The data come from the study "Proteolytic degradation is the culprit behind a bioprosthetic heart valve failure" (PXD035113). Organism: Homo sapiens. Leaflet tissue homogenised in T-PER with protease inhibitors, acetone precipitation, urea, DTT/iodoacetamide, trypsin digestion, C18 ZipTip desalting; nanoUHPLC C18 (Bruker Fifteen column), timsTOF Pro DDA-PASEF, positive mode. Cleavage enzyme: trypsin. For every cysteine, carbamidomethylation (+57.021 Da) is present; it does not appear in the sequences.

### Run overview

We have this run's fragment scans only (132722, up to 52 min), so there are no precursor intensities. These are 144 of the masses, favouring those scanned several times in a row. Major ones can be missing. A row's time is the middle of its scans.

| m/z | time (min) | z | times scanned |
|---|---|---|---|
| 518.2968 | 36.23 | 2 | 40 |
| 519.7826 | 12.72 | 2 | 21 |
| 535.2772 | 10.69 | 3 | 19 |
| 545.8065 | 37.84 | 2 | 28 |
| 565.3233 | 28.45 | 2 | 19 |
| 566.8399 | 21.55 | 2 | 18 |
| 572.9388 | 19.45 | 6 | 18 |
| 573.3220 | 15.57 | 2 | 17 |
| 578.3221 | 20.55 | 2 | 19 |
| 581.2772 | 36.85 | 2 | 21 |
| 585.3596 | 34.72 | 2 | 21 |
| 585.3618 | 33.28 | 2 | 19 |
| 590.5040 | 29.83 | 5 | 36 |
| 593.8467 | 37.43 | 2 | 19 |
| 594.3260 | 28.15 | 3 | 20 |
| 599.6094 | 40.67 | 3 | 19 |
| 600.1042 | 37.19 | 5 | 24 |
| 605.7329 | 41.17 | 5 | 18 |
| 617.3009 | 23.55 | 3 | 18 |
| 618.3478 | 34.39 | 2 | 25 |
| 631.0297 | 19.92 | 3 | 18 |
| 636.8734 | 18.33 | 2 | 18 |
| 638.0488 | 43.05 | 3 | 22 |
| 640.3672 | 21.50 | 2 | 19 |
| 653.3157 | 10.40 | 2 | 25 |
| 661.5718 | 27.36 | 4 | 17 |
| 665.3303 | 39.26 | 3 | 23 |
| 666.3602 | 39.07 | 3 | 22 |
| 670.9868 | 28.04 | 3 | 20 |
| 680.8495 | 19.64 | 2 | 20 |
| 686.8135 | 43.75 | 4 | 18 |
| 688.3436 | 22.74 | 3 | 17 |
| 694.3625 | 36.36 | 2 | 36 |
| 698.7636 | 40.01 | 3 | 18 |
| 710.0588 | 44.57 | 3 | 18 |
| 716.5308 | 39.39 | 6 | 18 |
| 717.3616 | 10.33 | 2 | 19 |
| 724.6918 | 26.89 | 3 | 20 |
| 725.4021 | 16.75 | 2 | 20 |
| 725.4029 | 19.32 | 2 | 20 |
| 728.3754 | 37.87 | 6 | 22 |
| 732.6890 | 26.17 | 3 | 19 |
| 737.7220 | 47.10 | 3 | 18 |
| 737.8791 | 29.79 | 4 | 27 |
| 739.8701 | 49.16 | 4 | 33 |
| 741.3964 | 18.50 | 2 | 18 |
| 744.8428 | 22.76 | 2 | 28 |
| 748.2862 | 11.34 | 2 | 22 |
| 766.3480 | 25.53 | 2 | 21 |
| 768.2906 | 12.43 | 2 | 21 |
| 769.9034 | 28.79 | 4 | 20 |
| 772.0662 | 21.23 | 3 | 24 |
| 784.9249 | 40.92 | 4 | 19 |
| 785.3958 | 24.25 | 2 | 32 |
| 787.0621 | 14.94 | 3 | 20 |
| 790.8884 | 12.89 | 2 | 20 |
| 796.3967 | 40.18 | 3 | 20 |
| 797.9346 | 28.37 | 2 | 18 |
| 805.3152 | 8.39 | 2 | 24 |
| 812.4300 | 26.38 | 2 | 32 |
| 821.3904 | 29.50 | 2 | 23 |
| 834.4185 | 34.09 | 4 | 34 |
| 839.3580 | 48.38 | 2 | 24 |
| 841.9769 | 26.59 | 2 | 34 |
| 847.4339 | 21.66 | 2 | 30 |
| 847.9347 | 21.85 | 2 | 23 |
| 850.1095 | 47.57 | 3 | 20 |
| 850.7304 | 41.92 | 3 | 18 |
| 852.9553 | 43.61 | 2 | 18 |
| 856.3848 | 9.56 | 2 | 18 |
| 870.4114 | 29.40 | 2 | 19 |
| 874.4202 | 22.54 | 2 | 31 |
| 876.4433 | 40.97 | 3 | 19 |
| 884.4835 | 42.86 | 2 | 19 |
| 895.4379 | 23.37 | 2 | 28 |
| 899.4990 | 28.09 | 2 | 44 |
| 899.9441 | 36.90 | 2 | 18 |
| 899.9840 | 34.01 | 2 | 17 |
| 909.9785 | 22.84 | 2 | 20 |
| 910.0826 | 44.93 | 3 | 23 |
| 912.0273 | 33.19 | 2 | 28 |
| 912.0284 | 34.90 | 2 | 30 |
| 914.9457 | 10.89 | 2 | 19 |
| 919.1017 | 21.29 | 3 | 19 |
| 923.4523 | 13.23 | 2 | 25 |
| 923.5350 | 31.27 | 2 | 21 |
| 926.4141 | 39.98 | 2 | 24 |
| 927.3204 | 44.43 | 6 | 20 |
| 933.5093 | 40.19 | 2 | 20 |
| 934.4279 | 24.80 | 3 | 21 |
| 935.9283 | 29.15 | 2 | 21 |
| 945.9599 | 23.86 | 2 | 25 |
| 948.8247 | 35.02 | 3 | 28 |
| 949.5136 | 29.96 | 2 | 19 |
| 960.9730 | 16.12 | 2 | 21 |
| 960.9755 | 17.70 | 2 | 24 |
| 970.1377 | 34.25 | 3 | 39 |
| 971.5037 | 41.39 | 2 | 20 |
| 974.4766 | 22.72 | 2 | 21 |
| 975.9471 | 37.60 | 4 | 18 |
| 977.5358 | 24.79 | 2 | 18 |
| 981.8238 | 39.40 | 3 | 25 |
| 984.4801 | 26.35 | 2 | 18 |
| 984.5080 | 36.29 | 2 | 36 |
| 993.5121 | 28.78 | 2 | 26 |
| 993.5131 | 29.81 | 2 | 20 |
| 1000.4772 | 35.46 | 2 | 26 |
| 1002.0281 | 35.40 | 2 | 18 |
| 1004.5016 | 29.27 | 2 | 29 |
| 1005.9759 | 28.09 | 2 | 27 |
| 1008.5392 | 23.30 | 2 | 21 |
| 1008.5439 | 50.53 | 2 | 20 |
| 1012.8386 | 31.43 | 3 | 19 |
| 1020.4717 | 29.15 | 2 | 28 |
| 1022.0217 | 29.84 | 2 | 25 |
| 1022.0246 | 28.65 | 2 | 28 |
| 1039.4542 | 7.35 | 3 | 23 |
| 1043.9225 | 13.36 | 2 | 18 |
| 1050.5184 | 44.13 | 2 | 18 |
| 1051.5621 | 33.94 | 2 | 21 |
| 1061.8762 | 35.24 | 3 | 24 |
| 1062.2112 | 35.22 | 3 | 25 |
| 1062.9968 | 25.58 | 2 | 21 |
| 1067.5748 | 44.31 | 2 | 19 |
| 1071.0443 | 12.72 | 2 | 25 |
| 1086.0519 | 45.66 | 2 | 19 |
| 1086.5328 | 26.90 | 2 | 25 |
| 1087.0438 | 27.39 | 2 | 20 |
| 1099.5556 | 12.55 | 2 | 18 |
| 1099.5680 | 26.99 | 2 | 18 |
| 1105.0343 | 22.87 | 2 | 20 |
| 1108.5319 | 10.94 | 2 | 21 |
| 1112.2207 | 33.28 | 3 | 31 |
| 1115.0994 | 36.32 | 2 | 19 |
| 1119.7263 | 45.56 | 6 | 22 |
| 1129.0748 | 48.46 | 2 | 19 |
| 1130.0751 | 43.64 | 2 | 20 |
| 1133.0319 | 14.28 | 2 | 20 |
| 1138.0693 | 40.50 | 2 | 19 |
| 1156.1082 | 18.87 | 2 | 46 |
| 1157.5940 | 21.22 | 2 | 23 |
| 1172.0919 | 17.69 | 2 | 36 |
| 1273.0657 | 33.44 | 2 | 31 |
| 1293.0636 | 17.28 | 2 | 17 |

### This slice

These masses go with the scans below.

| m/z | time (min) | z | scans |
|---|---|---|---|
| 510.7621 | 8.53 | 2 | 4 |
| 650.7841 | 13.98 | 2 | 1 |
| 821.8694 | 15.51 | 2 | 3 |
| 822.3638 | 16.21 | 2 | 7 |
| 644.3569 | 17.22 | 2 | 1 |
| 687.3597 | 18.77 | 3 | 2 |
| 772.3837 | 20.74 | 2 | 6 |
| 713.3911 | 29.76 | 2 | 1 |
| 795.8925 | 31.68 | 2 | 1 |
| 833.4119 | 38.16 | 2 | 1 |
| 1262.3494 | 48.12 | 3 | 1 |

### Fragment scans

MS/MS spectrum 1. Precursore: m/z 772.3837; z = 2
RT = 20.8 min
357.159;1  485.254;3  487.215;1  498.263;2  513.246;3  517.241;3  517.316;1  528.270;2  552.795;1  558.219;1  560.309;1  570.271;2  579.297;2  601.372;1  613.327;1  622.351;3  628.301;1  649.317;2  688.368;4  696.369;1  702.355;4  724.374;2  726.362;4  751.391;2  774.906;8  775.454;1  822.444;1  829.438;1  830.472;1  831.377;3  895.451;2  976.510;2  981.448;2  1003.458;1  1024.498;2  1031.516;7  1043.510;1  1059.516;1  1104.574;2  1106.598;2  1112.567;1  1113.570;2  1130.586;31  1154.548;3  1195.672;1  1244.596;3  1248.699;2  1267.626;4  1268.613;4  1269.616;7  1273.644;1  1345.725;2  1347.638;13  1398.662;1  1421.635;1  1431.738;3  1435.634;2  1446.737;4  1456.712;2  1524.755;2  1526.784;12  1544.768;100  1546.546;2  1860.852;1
Top candidate: PVCGVPREPFEEK (confident)
Peaks accounted for:
357.159;1 [b3]  485.254;3 [a5]  487.215;1 [?]  498.263;2 [?]  513.246;3 [b5]  517.241;3 [?]  517.316;1 [?]  528.270;2 [?]  552.795;1 [?]  558.219;1 [?]  560.309;1 [?]  570.271;2 [?]  579.297;2 [?]  601.372;1 [?]  613.327;1 [?]  622.351;3 [?]  628.301;1 [?]  649.317;2 [y5]  688.368;4 [?]  696.369;1 [?]  702.355;4 [?]  724.374;2 [?]  726.362;4 [?]  751.391;2 [?]  774.906;8 [?]  775.454;1 [?]  822.444;1 [?]  829.438;1 [?]  830.472;1 [?]  831.377;3 [?]  895.451;2 [b8]  976.510;2 [?]  981.448;2 [?]  1003.458;1 [?]  1024.498;2 [?]  1031.516;7 [y8]  1043.510;1 [?]  1059.516;1 [?]  1104.574;2 [?]  1106.598;2 [?]  1112.567;1 [y9-18]  1113.570;2 [y9-17]  1130.586;31 [y9]  1154.548;3 [?]  1195.672;1 [?]  1244.596;3 [?]  1248.699;2 [?]  1267.626;4 [?]  1268.613;4 [b11]  1269.616;7 [?]  1273.644;1 [?]  1345.725;2 [?]  1347.638;13 [y11]  1398.662;1 [?]  1421.635;1 [?]  1431.738;3 [?]  1435.634;2 [?]  1446.737;4 [?]  1456.712;2 [?]  1524.755;2 [?]  1526.784;12 [?]  1544.768;100 [?]  1546.546;2 [?]  1860.852;1 [?]

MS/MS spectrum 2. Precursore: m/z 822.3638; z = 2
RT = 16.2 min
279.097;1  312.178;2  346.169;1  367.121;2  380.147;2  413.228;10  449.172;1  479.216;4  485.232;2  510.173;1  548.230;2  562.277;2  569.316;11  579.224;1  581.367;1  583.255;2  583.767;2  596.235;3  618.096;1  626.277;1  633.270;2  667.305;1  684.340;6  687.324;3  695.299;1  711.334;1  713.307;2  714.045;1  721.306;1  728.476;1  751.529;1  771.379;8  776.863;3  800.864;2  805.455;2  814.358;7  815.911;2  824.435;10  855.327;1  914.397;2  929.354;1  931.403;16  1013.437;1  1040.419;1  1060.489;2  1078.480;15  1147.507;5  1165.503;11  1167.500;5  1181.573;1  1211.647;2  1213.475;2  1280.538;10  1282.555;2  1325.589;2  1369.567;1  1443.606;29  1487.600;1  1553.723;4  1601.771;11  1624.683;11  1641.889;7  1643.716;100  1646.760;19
Top candidate: VTYDSFCSN[Deamidated]GVTHR (confident)
Peaks accounted for:
279.097;1 [?]  312.178;2 [y2]  346.169;1 [?]  367.121;2 [?]  380.147;2 [int. TYD]  413.228;10 [y3]  449.172;1 [?]  479.216;4 [b4]  485.232;2 [?]  510.173;1 [?]  548.230;2 [b5-18]  562.277;2 [?]  569.316;11 [y5]  579.224;1 [?]  581.367;1 [?]  583.255;2 [y10^2]  583.767;2 [?]  596.235;3 [?]  618.096;1 [?]  626.277;1 [?]  633.270;2 [?]  667.305;1 [y6-17]  684.340;6 [y6]  687.324;3 [?]  695.299;1 [b6-18]  711.334;1 [?]  713.307;2 [b6]  714.045;1 [?]  721.306;1 [?]  728.476;1 [?]  751.529;1 [?]  771.379;8 [y7]  776.863;3 [?]  800.864;2 [?]  805.455;2 [?]  814.358;7 [?]  815.911;2 [?]  824.435;10 [?]  855.327;1 [b7-18]  914.397;2 [?]  929.354;1 [?]  931.403;16 [y8]  1013.437;1 [?]  1040.419;1 [?]  1060.489;2 [?]  1078.480;15 [y9]  1147.507;5 [y10-18]  1165.503;11 [y10]  1167.500;5 [?]  1181.573;1 [?]  1211.647;2 [?]  1213.475;2 [b11-18]  1280.538;10 [y11]  1282.555;2 [?]  1325.589;2 [?]  1369.567;1 [?]  1443.606;29 [y12]  1487.600;1 [?]  1553.723;4 [?]  1601.771;11 [?]  1624.683;11 [?]  1641.889;7 [?]  1643.716;100 [precursor]  1646.760;19 [?]

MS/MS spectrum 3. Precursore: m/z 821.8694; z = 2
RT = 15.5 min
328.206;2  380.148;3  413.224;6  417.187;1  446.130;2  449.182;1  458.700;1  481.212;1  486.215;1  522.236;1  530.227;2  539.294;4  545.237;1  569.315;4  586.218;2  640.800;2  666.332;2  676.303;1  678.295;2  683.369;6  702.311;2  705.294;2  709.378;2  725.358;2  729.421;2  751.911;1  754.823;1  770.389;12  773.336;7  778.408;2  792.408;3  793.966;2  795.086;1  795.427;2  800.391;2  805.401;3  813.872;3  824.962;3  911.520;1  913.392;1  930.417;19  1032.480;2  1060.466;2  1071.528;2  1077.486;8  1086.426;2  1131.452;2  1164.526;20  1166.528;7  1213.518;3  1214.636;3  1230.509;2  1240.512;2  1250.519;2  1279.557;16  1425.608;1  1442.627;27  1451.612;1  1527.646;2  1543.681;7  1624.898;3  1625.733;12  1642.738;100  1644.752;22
Against scan 2, the neutral mass is about 0.99 Da lighter. Recurring here: that scan's y3 and y5. Shifted by that mass: scan 2's y7 to 770.389, y8 to 930.417, y9 to 1077.486, y10 to 1164.526, y11 to 1279.557.
Top candidate: VTYDSFCSNGVTHR (confident)
Peaks accounted for:
328.206;2 [?]  380.148;3 [int. TYD]  413.224;6 [y3]  417.187;1 [?]  446.130;2 [?]  449.182;1 [?]  458.700;1 [?]  481.212;1 [?]  486.215;1 [?]  522.236;1 [?]  530.227;2 [?]  539.294;4 [?]  545.237;1 [?]  569.315;4 [y5]  586.218;2 [?]  640.800;2 [?]  666.332;2 [y6-17]  676.303;1 [?]  678.295;2 [?]  683.369;6 [y6]  702.311;2 [?]  705.294;2 [?]  709.378;2 [?]  725.358;2 [?]  729.421;2 [?]  751.911;1 [?]  754.823;1 [?]  770.389;12 [y7]  773.336;7 [?]  778.408;2 [?]  792.408;3 [?]  793.966;2 [?]  795.086;1 [?]  795.427;2 [?]  800.391;2 [?]  805.401;3 [?]  813.872;3 [?]  824.962;3 [?]  911.520;1 [?]  913.392;1 [y8-17]  930.417;19 [y8]  1032.480;2 [?]  1060.466;2 [y9-17]  1071.528;2 [?]  1077.486;8 [y9]  1086.426;2 [?]  1131.452;2 [b10]  1164.526;20 [y10]  1166.528;7 [?]  1213.518;3 [?]  1214.636;3 [?]  1230.509;2 [b11]  1240.512;2 [?]  1250.519;2 [?]  1279.557;16 [y11]  1425.608;1 [y12-17]  1442.627;27 [y12]  1451.612;1 [b13-17]  1527.646;2 [?]  1543.681;7 [y13]  1624.898;3 [?]  1625.733;12 [?]  1642.738;100 [precursor]  1644.752;22 [?]

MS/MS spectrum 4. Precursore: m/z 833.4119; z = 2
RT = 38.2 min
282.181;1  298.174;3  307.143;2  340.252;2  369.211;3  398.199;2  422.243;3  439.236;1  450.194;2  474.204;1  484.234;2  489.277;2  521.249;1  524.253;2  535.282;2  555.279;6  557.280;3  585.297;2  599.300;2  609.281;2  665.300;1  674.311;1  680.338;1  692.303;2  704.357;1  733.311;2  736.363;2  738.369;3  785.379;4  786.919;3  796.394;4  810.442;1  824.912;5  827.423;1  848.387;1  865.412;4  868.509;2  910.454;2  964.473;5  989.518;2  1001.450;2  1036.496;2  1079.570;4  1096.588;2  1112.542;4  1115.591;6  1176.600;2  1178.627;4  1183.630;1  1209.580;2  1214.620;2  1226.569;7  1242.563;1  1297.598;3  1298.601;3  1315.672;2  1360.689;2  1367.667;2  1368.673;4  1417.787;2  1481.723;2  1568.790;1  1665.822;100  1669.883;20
Top candidate: PSLAADFVESKDVCK (confident)
Peaks accounted for:
282.181;1 [?]  298.174;3 [b3]  307.143;2 [y2]  340.252;2 [?]  369.211;3 [b4]  398.199;2 [?]  422.243;3 [b5-18]  439.236;1 [?]  450.194;2 [?]  474.204;1 [?]  484.234;2 [?]  489.277;2 [?]  521.249;1 [y4]  524.253;2 [?]  535.282;2 [?]  555.279;6 [b6]  557.280;3 [?]  585.297;2 [?]  599.300;2 [?]  609.281;2 [?]  665.300;1 [?]  674.311;1 [?]  680.338;1 [b13^2]  692.303;2 [?]  704.357;1 [?]  733.311;2 [?]  736.363;2 [y6]  738.369;3 [?]  785.379;4 [?]  786.919;3 [?]  796.394;4 [?]  810.442;1 [?]  824.912;5 [precursor-17^2]  827.423;1 [?]  848.387;1 [y7-17]  865.412;4 [y7]  868.509;2 [?]  910.454;2 [?]  964.473;5 [y8]  989.518;2 [?]  1001.450;2 [?]  1036.496;2 [?]  1079.570;4 [?]  1096.588;2 [?]  1112.542;4 [?]  1115.591;6 [?]  1176.600;2 [?]  1178.627;4 [?]  1183.630;1 [?]  1209.580;2 [?]  1214.620;2 [?]  1226.569;7 [y10]  1242.563;1 [?]  1297.598;3 [y11]  1298.601;3 [y11 13C]  1315.672;2 [?]  1360.689;2 [?]  1367.667;2 [?]  1368.673;4 [y12]  1417.787;2 [?]  1481.723;2 [y13]  1568.790;1 [y14]  1665.822;100 [?]  1669.883;20 [?]

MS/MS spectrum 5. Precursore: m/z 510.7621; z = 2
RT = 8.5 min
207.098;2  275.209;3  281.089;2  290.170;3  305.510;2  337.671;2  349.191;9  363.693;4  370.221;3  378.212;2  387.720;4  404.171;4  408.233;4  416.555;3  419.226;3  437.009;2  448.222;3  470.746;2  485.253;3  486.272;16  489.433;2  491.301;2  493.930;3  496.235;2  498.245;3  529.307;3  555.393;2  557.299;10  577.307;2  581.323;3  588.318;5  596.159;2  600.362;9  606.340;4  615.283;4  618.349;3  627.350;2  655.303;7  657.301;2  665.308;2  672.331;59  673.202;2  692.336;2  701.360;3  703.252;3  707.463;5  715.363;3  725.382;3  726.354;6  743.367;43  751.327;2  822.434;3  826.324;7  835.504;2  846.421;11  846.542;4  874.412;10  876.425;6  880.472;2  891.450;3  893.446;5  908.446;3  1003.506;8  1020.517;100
Top candidate: RLTDADAMK (probable)
Peaks accounted for:
207.098;2 [?]  275.209;3 [?]  281.089;2 [?]  290.170;3 [?]  305.510;2 [?]  337.671;2 [?]  349.191;9 [y3]  363.693;4 [?]  370.221;3 [?]  378.212;2 [?]  387.720;4 [?]  404.171;4 [?]  408.233;4 [?]  416.555;3 [?]  419.226;3 [?]  437.009;2 [?]  448.222;3 [?]  470.746;2 [?]  485.253;3 [?]  486.272;16 [b4]  489.433;2 [?]  491.301;2 [?]  493.930;3 [?]  496.235;2 [?]  498.245;3 [?]  529.307;3 [a5]  555.393;2 [?]  557.299;10 [b5]  577.307;2 [?]  581.323;3 [?]  588.318;5 [?]  596.159;2 [?]  600.362;9 [?]  606.340;4 [?]  615.283;4 [?]  618.349;3 [?]  627.350;2 [?]  655.303;7 [b6-17]  657.301;2 [?]  665.308;2 [?]  672.331;59 [b6]  673.202;2 [?]  692.336;2 [?]  701.360;3 [?]  703.252;3 [?]  707.463;5 [?]  715.363;3 [?]  725.382;3 [?]  726.354;6 [b7-17]  743.367;43 [b7]  751.327;2 [y7]  822.434;3 [?]  826.324;7 [?]  835.504;2 [?]  846.421;11 [?]  846.542;4 [?]  874.412;10 [b8]  876.425;6 [?]  880.472;2 [?]  891.450;3 [?]  893.446;5 [?]  908.446;3 [?]  1003.506;8 [?]  1020.517;100 [precursor]

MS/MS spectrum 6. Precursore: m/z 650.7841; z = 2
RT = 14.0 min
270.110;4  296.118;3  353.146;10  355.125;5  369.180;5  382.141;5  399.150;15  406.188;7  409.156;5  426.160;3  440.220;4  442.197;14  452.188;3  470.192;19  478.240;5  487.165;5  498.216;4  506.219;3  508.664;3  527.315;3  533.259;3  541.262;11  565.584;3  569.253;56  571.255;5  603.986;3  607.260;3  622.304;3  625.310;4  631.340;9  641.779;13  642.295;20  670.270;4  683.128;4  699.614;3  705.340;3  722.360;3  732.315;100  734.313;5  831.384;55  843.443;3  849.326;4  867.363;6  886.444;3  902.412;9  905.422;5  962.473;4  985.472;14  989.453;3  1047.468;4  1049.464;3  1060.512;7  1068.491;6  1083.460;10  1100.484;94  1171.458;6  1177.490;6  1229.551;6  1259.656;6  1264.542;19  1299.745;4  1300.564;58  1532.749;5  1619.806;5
Top candidate: AEDT[Dehydrated]AVYYCAR (probable)
Peaks accounted for:
270.110;4 [int. DT[Dehydrated]A]  296.118;3 [?]  353.146;10 [?]  355.125;5 [?]  369.180;5 [int. DT[Dehydrated]AV]  382.141;5 [?]  399.150;15 [b4]  406.188;7 [y3]  409.156;5 [?]  426.160;3 [?]  440.220;4 [?]  442.197;14 [a5]  452.188;3 [?]  470.192;19 [b5]  478.240;5 [?]  487.165;5 [int. YYC]  498.216;4 [?]  506.219;3 [?]  508.664;3 [?]  527.315;3 [?]  533.259;3 [?]  541.262;11 [a6]  565.584;3 [?]  569.253;56 [b6]  571.255;5 [?]  603.986;3 [?]  607.260;3 [?]  622.304;3 [?]  625.310;4 [?]  631.340;9 [?]  641.779;13 [precursor-18^2]  642.295;20 [?]  670.270;4 [?]  683.128;4 [?]  699.614;3 [?]  705.340;3 [?]  722.360;3 [?]  732.315;100 [b7]  734.313;5 [?]  831.384;55 [y6]  843.443;3 [?]  849.326;4 [?]  867.363;6 [?]  886.444;3 [?]  902.412;9 [y7]  905.422;5 [?]  962.473;4 [?]  985.472;14 [y8]  989.453;3 [?]  1047.468;4 [?]  1049.464;3 [?]  1060.512;7 [?]  1068.491;6 [?]  1083.460;10 [y9-17]  1100.484;94 [y9]  1171.458;6 [?]  1177.490;6 [?]  1229.551;6 [?]  1259.656;6 [?]  1264.542;19 [?]  1299.745;4 [?]  1300.564;58 [precursor]  1532.749;5 [?]  1619.806;5 [?]

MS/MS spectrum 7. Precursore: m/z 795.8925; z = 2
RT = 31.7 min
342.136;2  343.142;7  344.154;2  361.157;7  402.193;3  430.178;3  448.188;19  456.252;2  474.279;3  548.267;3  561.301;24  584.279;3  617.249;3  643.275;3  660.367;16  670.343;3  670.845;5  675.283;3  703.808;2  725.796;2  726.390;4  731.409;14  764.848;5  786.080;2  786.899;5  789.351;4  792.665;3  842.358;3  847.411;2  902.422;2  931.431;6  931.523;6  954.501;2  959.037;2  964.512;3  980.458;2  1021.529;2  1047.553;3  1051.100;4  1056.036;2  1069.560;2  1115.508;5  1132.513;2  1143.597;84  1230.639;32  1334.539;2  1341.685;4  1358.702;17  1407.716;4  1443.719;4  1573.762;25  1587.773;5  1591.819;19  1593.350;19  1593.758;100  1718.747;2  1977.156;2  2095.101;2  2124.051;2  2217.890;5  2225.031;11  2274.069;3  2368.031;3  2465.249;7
Top candidate: MTQSPDSLAVSLGER (confident)
Peaks accounted for:
342.136;2 [?]  343.142;7 [b3-18]  344.154;2 [y3-17]  361.157;7 [b3]  402.193;3 [?]  430.178;3 [b4-18]  448.188;19 [b4]  456.252;2 [y4-18]  474.279;3 [?]  548.267;3 [?]  561.301;24 [y5]  584.279;3 [?]  617.249;3 [?]  643.275;3 [?]  660.367;16 [y6]  670.343;3 [?]  670.845;5 [y13-18^2]  675.283;3 [?]  703.808;2 [?]  725.796;2 [?]  726.390;4 [?]  731.409;14 [y7]  764.848;5 [?]  786.080;2 [?]  786.899;5 [precursor-18^2]  789.351;4 [?]  792.665;3 [?]  842.358;3 [?]  847.411;2 [?]  902.422;2 [?]  931.431;6 [b9]  931.523;6 [y9]  954.501;2 [?]  959.037;2 [?]  964.512;3 [?]  980.458;2 [?]  1021.529;2 [?]  1047.553;3 [?]  1051.100;4 [?]  1056.036;2 [?]  1069.560;2 [?]  1115.508;5 [?]  1132.513;2 [?]  1143.597;84 [y11]  1230.639;32 [y12]  1334.539;2 [?]  1341.685;4 [y13-17]  1358.702;17 [y13]  1407.716;4 [?]  1443.719;4 [?]  1573.762;25 [?]  1587.773;5 [?]  1591.819;19 [?]  1593.350;19 [?]  1593.758;100 [?]  1718.747;2 [?]  1977.156;2 [?]  2095.101;2 [?]  2124.051;2 [?]  2217.890;5 [?]  2225.031;11 [?]  2274.069;3 [?]  2368.031;3 [?]  2465.249;7 [?]

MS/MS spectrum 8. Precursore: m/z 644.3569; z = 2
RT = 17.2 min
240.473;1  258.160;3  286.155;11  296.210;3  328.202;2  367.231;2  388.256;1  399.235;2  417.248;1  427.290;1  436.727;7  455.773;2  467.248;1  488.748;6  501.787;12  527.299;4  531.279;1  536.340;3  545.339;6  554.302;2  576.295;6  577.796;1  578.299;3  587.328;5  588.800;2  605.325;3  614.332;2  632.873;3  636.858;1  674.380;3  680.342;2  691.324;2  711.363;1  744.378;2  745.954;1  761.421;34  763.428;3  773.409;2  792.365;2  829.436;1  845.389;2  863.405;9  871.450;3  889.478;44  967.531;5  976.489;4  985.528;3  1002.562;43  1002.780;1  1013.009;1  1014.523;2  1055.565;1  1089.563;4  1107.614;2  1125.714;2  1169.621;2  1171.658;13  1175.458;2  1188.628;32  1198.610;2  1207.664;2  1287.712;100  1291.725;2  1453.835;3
Top candidate: VWLQSEKLER (confident)
Peaks accounted for:
240.473;1 [?]  258.160;3 [a2]  286.155;11 [b2]  296.210;3 [?]  328.202;2 [?]  367.231;2 [?]  388.256;1 [?]  399.235;2 [b3]  417.248;1 [y3]  427.290;1 [?]  436.727;7 [y7-17^2]  455.773;2 [?]  467.248;1 [?]  488.748;6 [?]  501.787;12 [y8^2]  527.299;4 [b4]  531.279;1 [?]  536.340;3 [?]  545.339;6 [y4]  554.302;2 [?]  576.295;6 [?]  577.796;1 [?]  578.299;3 [?]  587.328;5 [?]  588.800;2 [?]  605.325;3 [?]  614.332;2 [b5]  632.873;3 [?]  636.858;1 [?]  674.380;3 [y5]  680.342;2 [?]  691.324;2 [?]  711.363;1 [?]  744.378;2 [y6-17]  745.954;1 [?]  761.421;34 [y6]  763.428;3 [?]  773.409;2 [?]  792.365;2 [?]  829.436;1 [?]  845.389;2 [?]  863.405;9 [?]  871.450;3 [b7]  889.478;44 [y7]  967.531;5 [b8-17]  976.489;4 [?]  985.528;3 [y8-17]  1002.562;43 [y8]  1002.780;1 [?]  1013.009;1 [?]  1014.523;2 [?]  1055.565;1 [?]  1089.563;4 [?]  1107.614;2 [?]  1125.714;2 [?]  1169.621;2 [?]  1171.658;13 [?]  1175.458;2 [?]  1188.628;32 [y9]  1198.610;2 [?]  1207.664;2 [?]  1287.712;100 [precursor]  1291.725;2 [?]  1453.835;3 [?]
Probably co-isolated: LSIIATDHTYR/2 at m/z 645.35, with b4 427.290, y6 792.365, y7 863.405, y8 976.489

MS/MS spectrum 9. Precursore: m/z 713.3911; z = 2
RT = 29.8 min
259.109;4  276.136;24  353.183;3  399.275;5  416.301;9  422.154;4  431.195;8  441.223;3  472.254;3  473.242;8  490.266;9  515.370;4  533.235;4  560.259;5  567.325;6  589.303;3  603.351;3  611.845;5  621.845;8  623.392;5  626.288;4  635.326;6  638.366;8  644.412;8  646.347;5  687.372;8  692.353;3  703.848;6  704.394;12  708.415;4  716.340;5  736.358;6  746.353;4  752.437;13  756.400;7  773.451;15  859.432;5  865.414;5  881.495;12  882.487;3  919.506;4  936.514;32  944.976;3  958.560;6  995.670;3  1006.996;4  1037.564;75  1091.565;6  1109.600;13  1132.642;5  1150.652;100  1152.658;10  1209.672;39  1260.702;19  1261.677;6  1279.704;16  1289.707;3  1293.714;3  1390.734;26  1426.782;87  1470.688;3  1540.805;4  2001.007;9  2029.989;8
Top candidate: FQLTYEEVLKR (confident)
Peaks accounted for:
259.109;4 [b2-17]  276.136;24 [b2]  353.183;3 [?]  399.275;5 [y3-17]  416.301;9 [y3]  422.154;4 [?]  431.195;8 [?]  441.223;3 [?]  472.254;3 [b4-18]  473.242;8 [b4-17]  490.266;9 [b4]  515.370;4 [y4]  533.235;4 [?]  560.259;5 [?]  567.325;6 [y9-17^2]  589.303;3 [?]  603.351;3 [?]  611.845;5 [?]  621.845;8 [?]  623.392;5 [?]  626.288;4 [?]  635.326;6 [b5-18]  638.366;8 [?]  644.412;8 [y5]  646.347;5 [?]  687.372;8 [?]  692.353;3 [?]  703.848;6 [?]  704.394;12 [precursor-18^2]  708.415;4 [?]  716.340;5 [?]  736.358;6 [?]  746.353;4 [?]  752.437;13 [?]  756.400;7 [?]  773.451;15 [y6]  859.432;5 [?]  865.414;5 [?]  881.495;12 [?]  882.487;3 [?]  919.506;4 [y7-17]  936.514;32 [y7]  944.976;3 [?]  958.560;6 [?]  995.670;3 [?]  1006.996;4 [?]  1037.564;75 [y8]  1091.565;6 [?]  1109.600;13 [?]  1132.642;5 [y9-18]  1150.652;100 [y9]  1152.658;10 [?]  1209.672;39 [?]  1260.702;19 [y10-18]  1261.677;6 [y10-17]  1279.704;16 [?]  1289.707;3 [?]  1293.714;3 [?]  1390.734;26 [?]  1426.782;87 [?]  1470.688;3 [?]  1540.805;4 [?]  2001.007;9 [?]  2029.989;8 [?]

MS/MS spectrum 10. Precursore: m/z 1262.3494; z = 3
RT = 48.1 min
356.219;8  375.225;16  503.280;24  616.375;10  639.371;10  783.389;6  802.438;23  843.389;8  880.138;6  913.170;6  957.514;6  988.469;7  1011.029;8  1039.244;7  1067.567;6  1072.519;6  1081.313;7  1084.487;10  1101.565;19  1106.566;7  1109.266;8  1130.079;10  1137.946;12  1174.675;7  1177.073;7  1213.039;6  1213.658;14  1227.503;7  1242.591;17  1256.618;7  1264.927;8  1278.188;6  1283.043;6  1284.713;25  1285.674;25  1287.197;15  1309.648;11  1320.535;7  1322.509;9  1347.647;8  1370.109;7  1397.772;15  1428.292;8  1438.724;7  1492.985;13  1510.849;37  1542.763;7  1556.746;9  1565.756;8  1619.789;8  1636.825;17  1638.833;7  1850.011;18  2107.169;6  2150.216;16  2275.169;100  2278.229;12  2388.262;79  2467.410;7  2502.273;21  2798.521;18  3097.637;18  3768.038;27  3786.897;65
Top candidate: LIEAQTMEALLALLPELSVLAQQNYTEWLQDLK (probable)
Peaks accounted for:
356.219;8 [b3]  375.225;16 [y3]  503.280;24 [y4]  616.375;10 [y5]  639.371;10 [int. PELSVL]  783.389;6 [y12^2]  802.438;23 [y6]  843.389;8 [?]  880.138;6 [?]  913.170;6 [?]  957.514;6 [?]  988.469;7 [?]  1011.029;8 [?]  1039.244;7 [?]  1067.567;6 [?]  1072.519;6 [?]  1081.313;7 [?]  1084.487;10 [?]  1101.565;19 [?]  1106.566;7 [?]  1109.266;8 [?]  1130.079;10 [?]  1137.946;12 [?]  1174.675;7 [?]  1177.073;7 [?]  1213.039;6 [?]  1213.658;14 [b11]  1227.503;7 [?]  1242.591;17 [?]  1256.618;7 [?]  1264.927;8 [?]  1278.188;6 [y22-17^2]  1283.043;6 [?]  1284.713;25 [?]  1285.674;25 [?]  1287.197;15 [?]  1309.648;11 [y10]  1320.535;7 [?]  1322.509;9 [?]  1347.647;8 [?]  1370.109;7 [?]  1397.772;15 [b13]  1428.292;8 [?]  1438.724;7 [?]  1492.985;13 [?]  1510.849;37 [b14]  1542.763;7 [?]  1556.746;9 [?]  1565.756;8 [y12]  1619.789;8 [y13-17]  1636.825;17 [y13]  1638.833;7 [?]  1850.011;18 [b17]  2107.169;6 [?]  2150.216;16 [?]  2275.169;100 [y19]  2278.229;12 [?]  2388.262;79 [y20]  2467.410;7 [?]  2502.273;21 [?]  2798.521;18 [y24]  3097.637;18 [?]  3768.038;27 [?]  3786.897;65 [?]

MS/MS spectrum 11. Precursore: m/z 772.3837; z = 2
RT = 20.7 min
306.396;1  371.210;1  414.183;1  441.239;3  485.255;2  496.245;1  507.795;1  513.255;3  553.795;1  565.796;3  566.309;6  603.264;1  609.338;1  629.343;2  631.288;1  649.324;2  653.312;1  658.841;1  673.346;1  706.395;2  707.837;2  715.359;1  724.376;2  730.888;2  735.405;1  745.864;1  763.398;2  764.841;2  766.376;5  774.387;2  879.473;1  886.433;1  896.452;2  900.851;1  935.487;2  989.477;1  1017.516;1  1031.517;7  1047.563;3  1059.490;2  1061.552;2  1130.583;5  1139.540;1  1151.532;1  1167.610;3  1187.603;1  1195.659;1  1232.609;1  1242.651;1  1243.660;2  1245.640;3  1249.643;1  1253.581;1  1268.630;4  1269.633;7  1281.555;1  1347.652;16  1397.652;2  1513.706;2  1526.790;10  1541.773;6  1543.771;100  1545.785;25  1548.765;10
The same precursor as scan 1 and at about the same time. The peaks in common include scan 1's b5, b11, y5, y8, y9 and y11.
Top candidate: PVCGVPREPFEEK (confident)
Peaks accounted for:
306.396;1 [?]  371.210;1 [?]  414.183;1 [b4]  441.239;3 [?]  485.255;2 [a5]  496.245;1 [?]  507.795;1 [?]  513.255;3 [b5]  553.795;1 [?]  565.796;3 [y9^2]  566.309;6 [?]  603.264;1 [?]  609.338;1 [?]  629.343;2 [?]  631.288;1 [?]  649.324;2 [y5]  653.312;1 [?]  658.841;1 [?]  673.346;1 [?]  706.395;2 [?]  707.837;2 [?]  715.359;1 [?]  724.376;2 [?]  730.888;2 [?]  735.405;1 [?]  745.864;1 [?]  763.398;2 [?]  764.841;2 [?]  766.376;5 [?]  774.387;2 [?]  879.473;1 [?]  886.433;1 [?]  896.452;2 [?]  900.851;1 [?]  935.487;2 [?]  989.477;1 [?]  1017.516;1 [?]  1031.517;7 [y8]  1047.563;3 [?]  1059.490;2 [?]  1061.552;2 [?]  1130.583;5 [y9]  1139.540;1 [?]  1151.532;1 [?]  1167.610;3 [?]  1187.603;1 [y10]  1195.659;1 [?]  1232.609;1 [?]  1242.651;1 [?]  1243.660;2 [?]  1245.640;3 [?]  1249.643;1 [?]  1253.581;1 [?]  1268.630;4 [b11]  1269.633;7 [?]  1281.555;1 [?]  1347.652;16 [y11]  1397.652;2 [b12]  1513.706;2 [?]  1526.790;10 [?]  1541.773;6 [?]  1543.771;100 [precursor]  1545.785;25 [?]  1548.765;10 [?]

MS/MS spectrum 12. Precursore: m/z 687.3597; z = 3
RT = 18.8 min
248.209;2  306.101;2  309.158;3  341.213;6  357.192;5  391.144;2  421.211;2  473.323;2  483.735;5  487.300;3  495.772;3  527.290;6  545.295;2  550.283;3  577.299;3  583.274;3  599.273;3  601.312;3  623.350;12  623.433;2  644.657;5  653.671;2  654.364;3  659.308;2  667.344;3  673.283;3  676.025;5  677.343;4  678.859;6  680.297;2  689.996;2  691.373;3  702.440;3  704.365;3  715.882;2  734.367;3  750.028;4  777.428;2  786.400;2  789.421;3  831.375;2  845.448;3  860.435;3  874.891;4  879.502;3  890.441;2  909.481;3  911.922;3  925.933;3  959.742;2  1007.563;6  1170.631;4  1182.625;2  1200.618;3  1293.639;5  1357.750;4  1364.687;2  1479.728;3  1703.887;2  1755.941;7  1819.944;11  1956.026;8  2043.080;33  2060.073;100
Top candidate: NKNYLAWYQQKPGQPPK (confident)
Peaks accounted for:
248.209;2 [?]  306.101;2 [?]  309.158;3 [?]  341.213;6 [y3]  357.192;5 [b3]  391.144;2 [?]  421.211;2 [?]  473.323;2 [?]  483.735;5 [?]  487.300;3 [?]  495.772;3 [y9-17^2]  527.290;6 [?]  545.295;2 [?]  550.283;3 [?]  577.299;3 [y10-17^2]  583.274;3 [?]  599.273;3 [?]  601.312;3 [?]  623.350;12 [y6]  623.433;2 [?]  644.657;5 [?]  653.671;2 [?]  654.364;3 [?]  659.308;2 [?]  667.344;3 [?]  673.283;3 [?]  676.025;5 [?]  677.343;4 [?]  678.859;6 [y11^2]  680.297;2 [?]  689.996;2 [?]  691.373;3 [?]  702.440;3 [?]  704.365;3 [b6]  715.882;2 [?]  734.367;3 [?]  750.028;4 [?]  777.428;2 [?]  786.400;2 [?]  789.421;3 [?]  831.375;2 [?]  845.448;3 [?]  860.435;3 [b14^2]  874.891;4 [?]  879.502;3 [y8]  890.441;2 [b7]  909.481;3 [y15^2]  911.922;3 [?]  925.933;3 [?]  959.742;2 [?]  1007.563;6 [y9]  1170.631;4 [y10]  1182.625;2 [?]  1200.618;3 [?]  1293.639;5 [?]  1357.750;4 [?]  1364.687;2 [?]  1479.728;3 [?]  1703.887;2 [y14]  1755.941;7 [?]  1819.944;11 [?]  1956.026;8 [?]  2043.080;33 [?]  2060.073;100 [precursor]

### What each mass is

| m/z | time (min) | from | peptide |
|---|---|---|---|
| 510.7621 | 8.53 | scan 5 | RLTDADAMK |
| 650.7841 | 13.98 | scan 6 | AEDT[Dehydrated]AVYYCAR |
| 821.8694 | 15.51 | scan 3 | VTYDSFCSNGVTHR |
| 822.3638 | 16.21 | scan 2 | VTYDSFCSN[Deamidated]GVTHR |
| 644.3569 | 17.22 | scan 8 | VWLQSEKLER |
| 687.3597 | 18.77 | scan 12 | NKNYLAWYQQKPGQPPK |
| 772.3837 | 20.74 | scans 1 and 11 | PVCGVPREPFEEK |
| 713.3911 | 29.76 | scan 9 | FQLTYEEVLKR |
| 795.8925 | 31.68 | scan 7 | MTQSPDSLAVSLGER |
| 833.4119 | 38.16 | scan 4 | PSLAADFVESKDVCK |
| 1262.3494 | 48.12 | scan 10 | LIEAQTMEALLALLPELSVLAQQNYTEWLQDLK |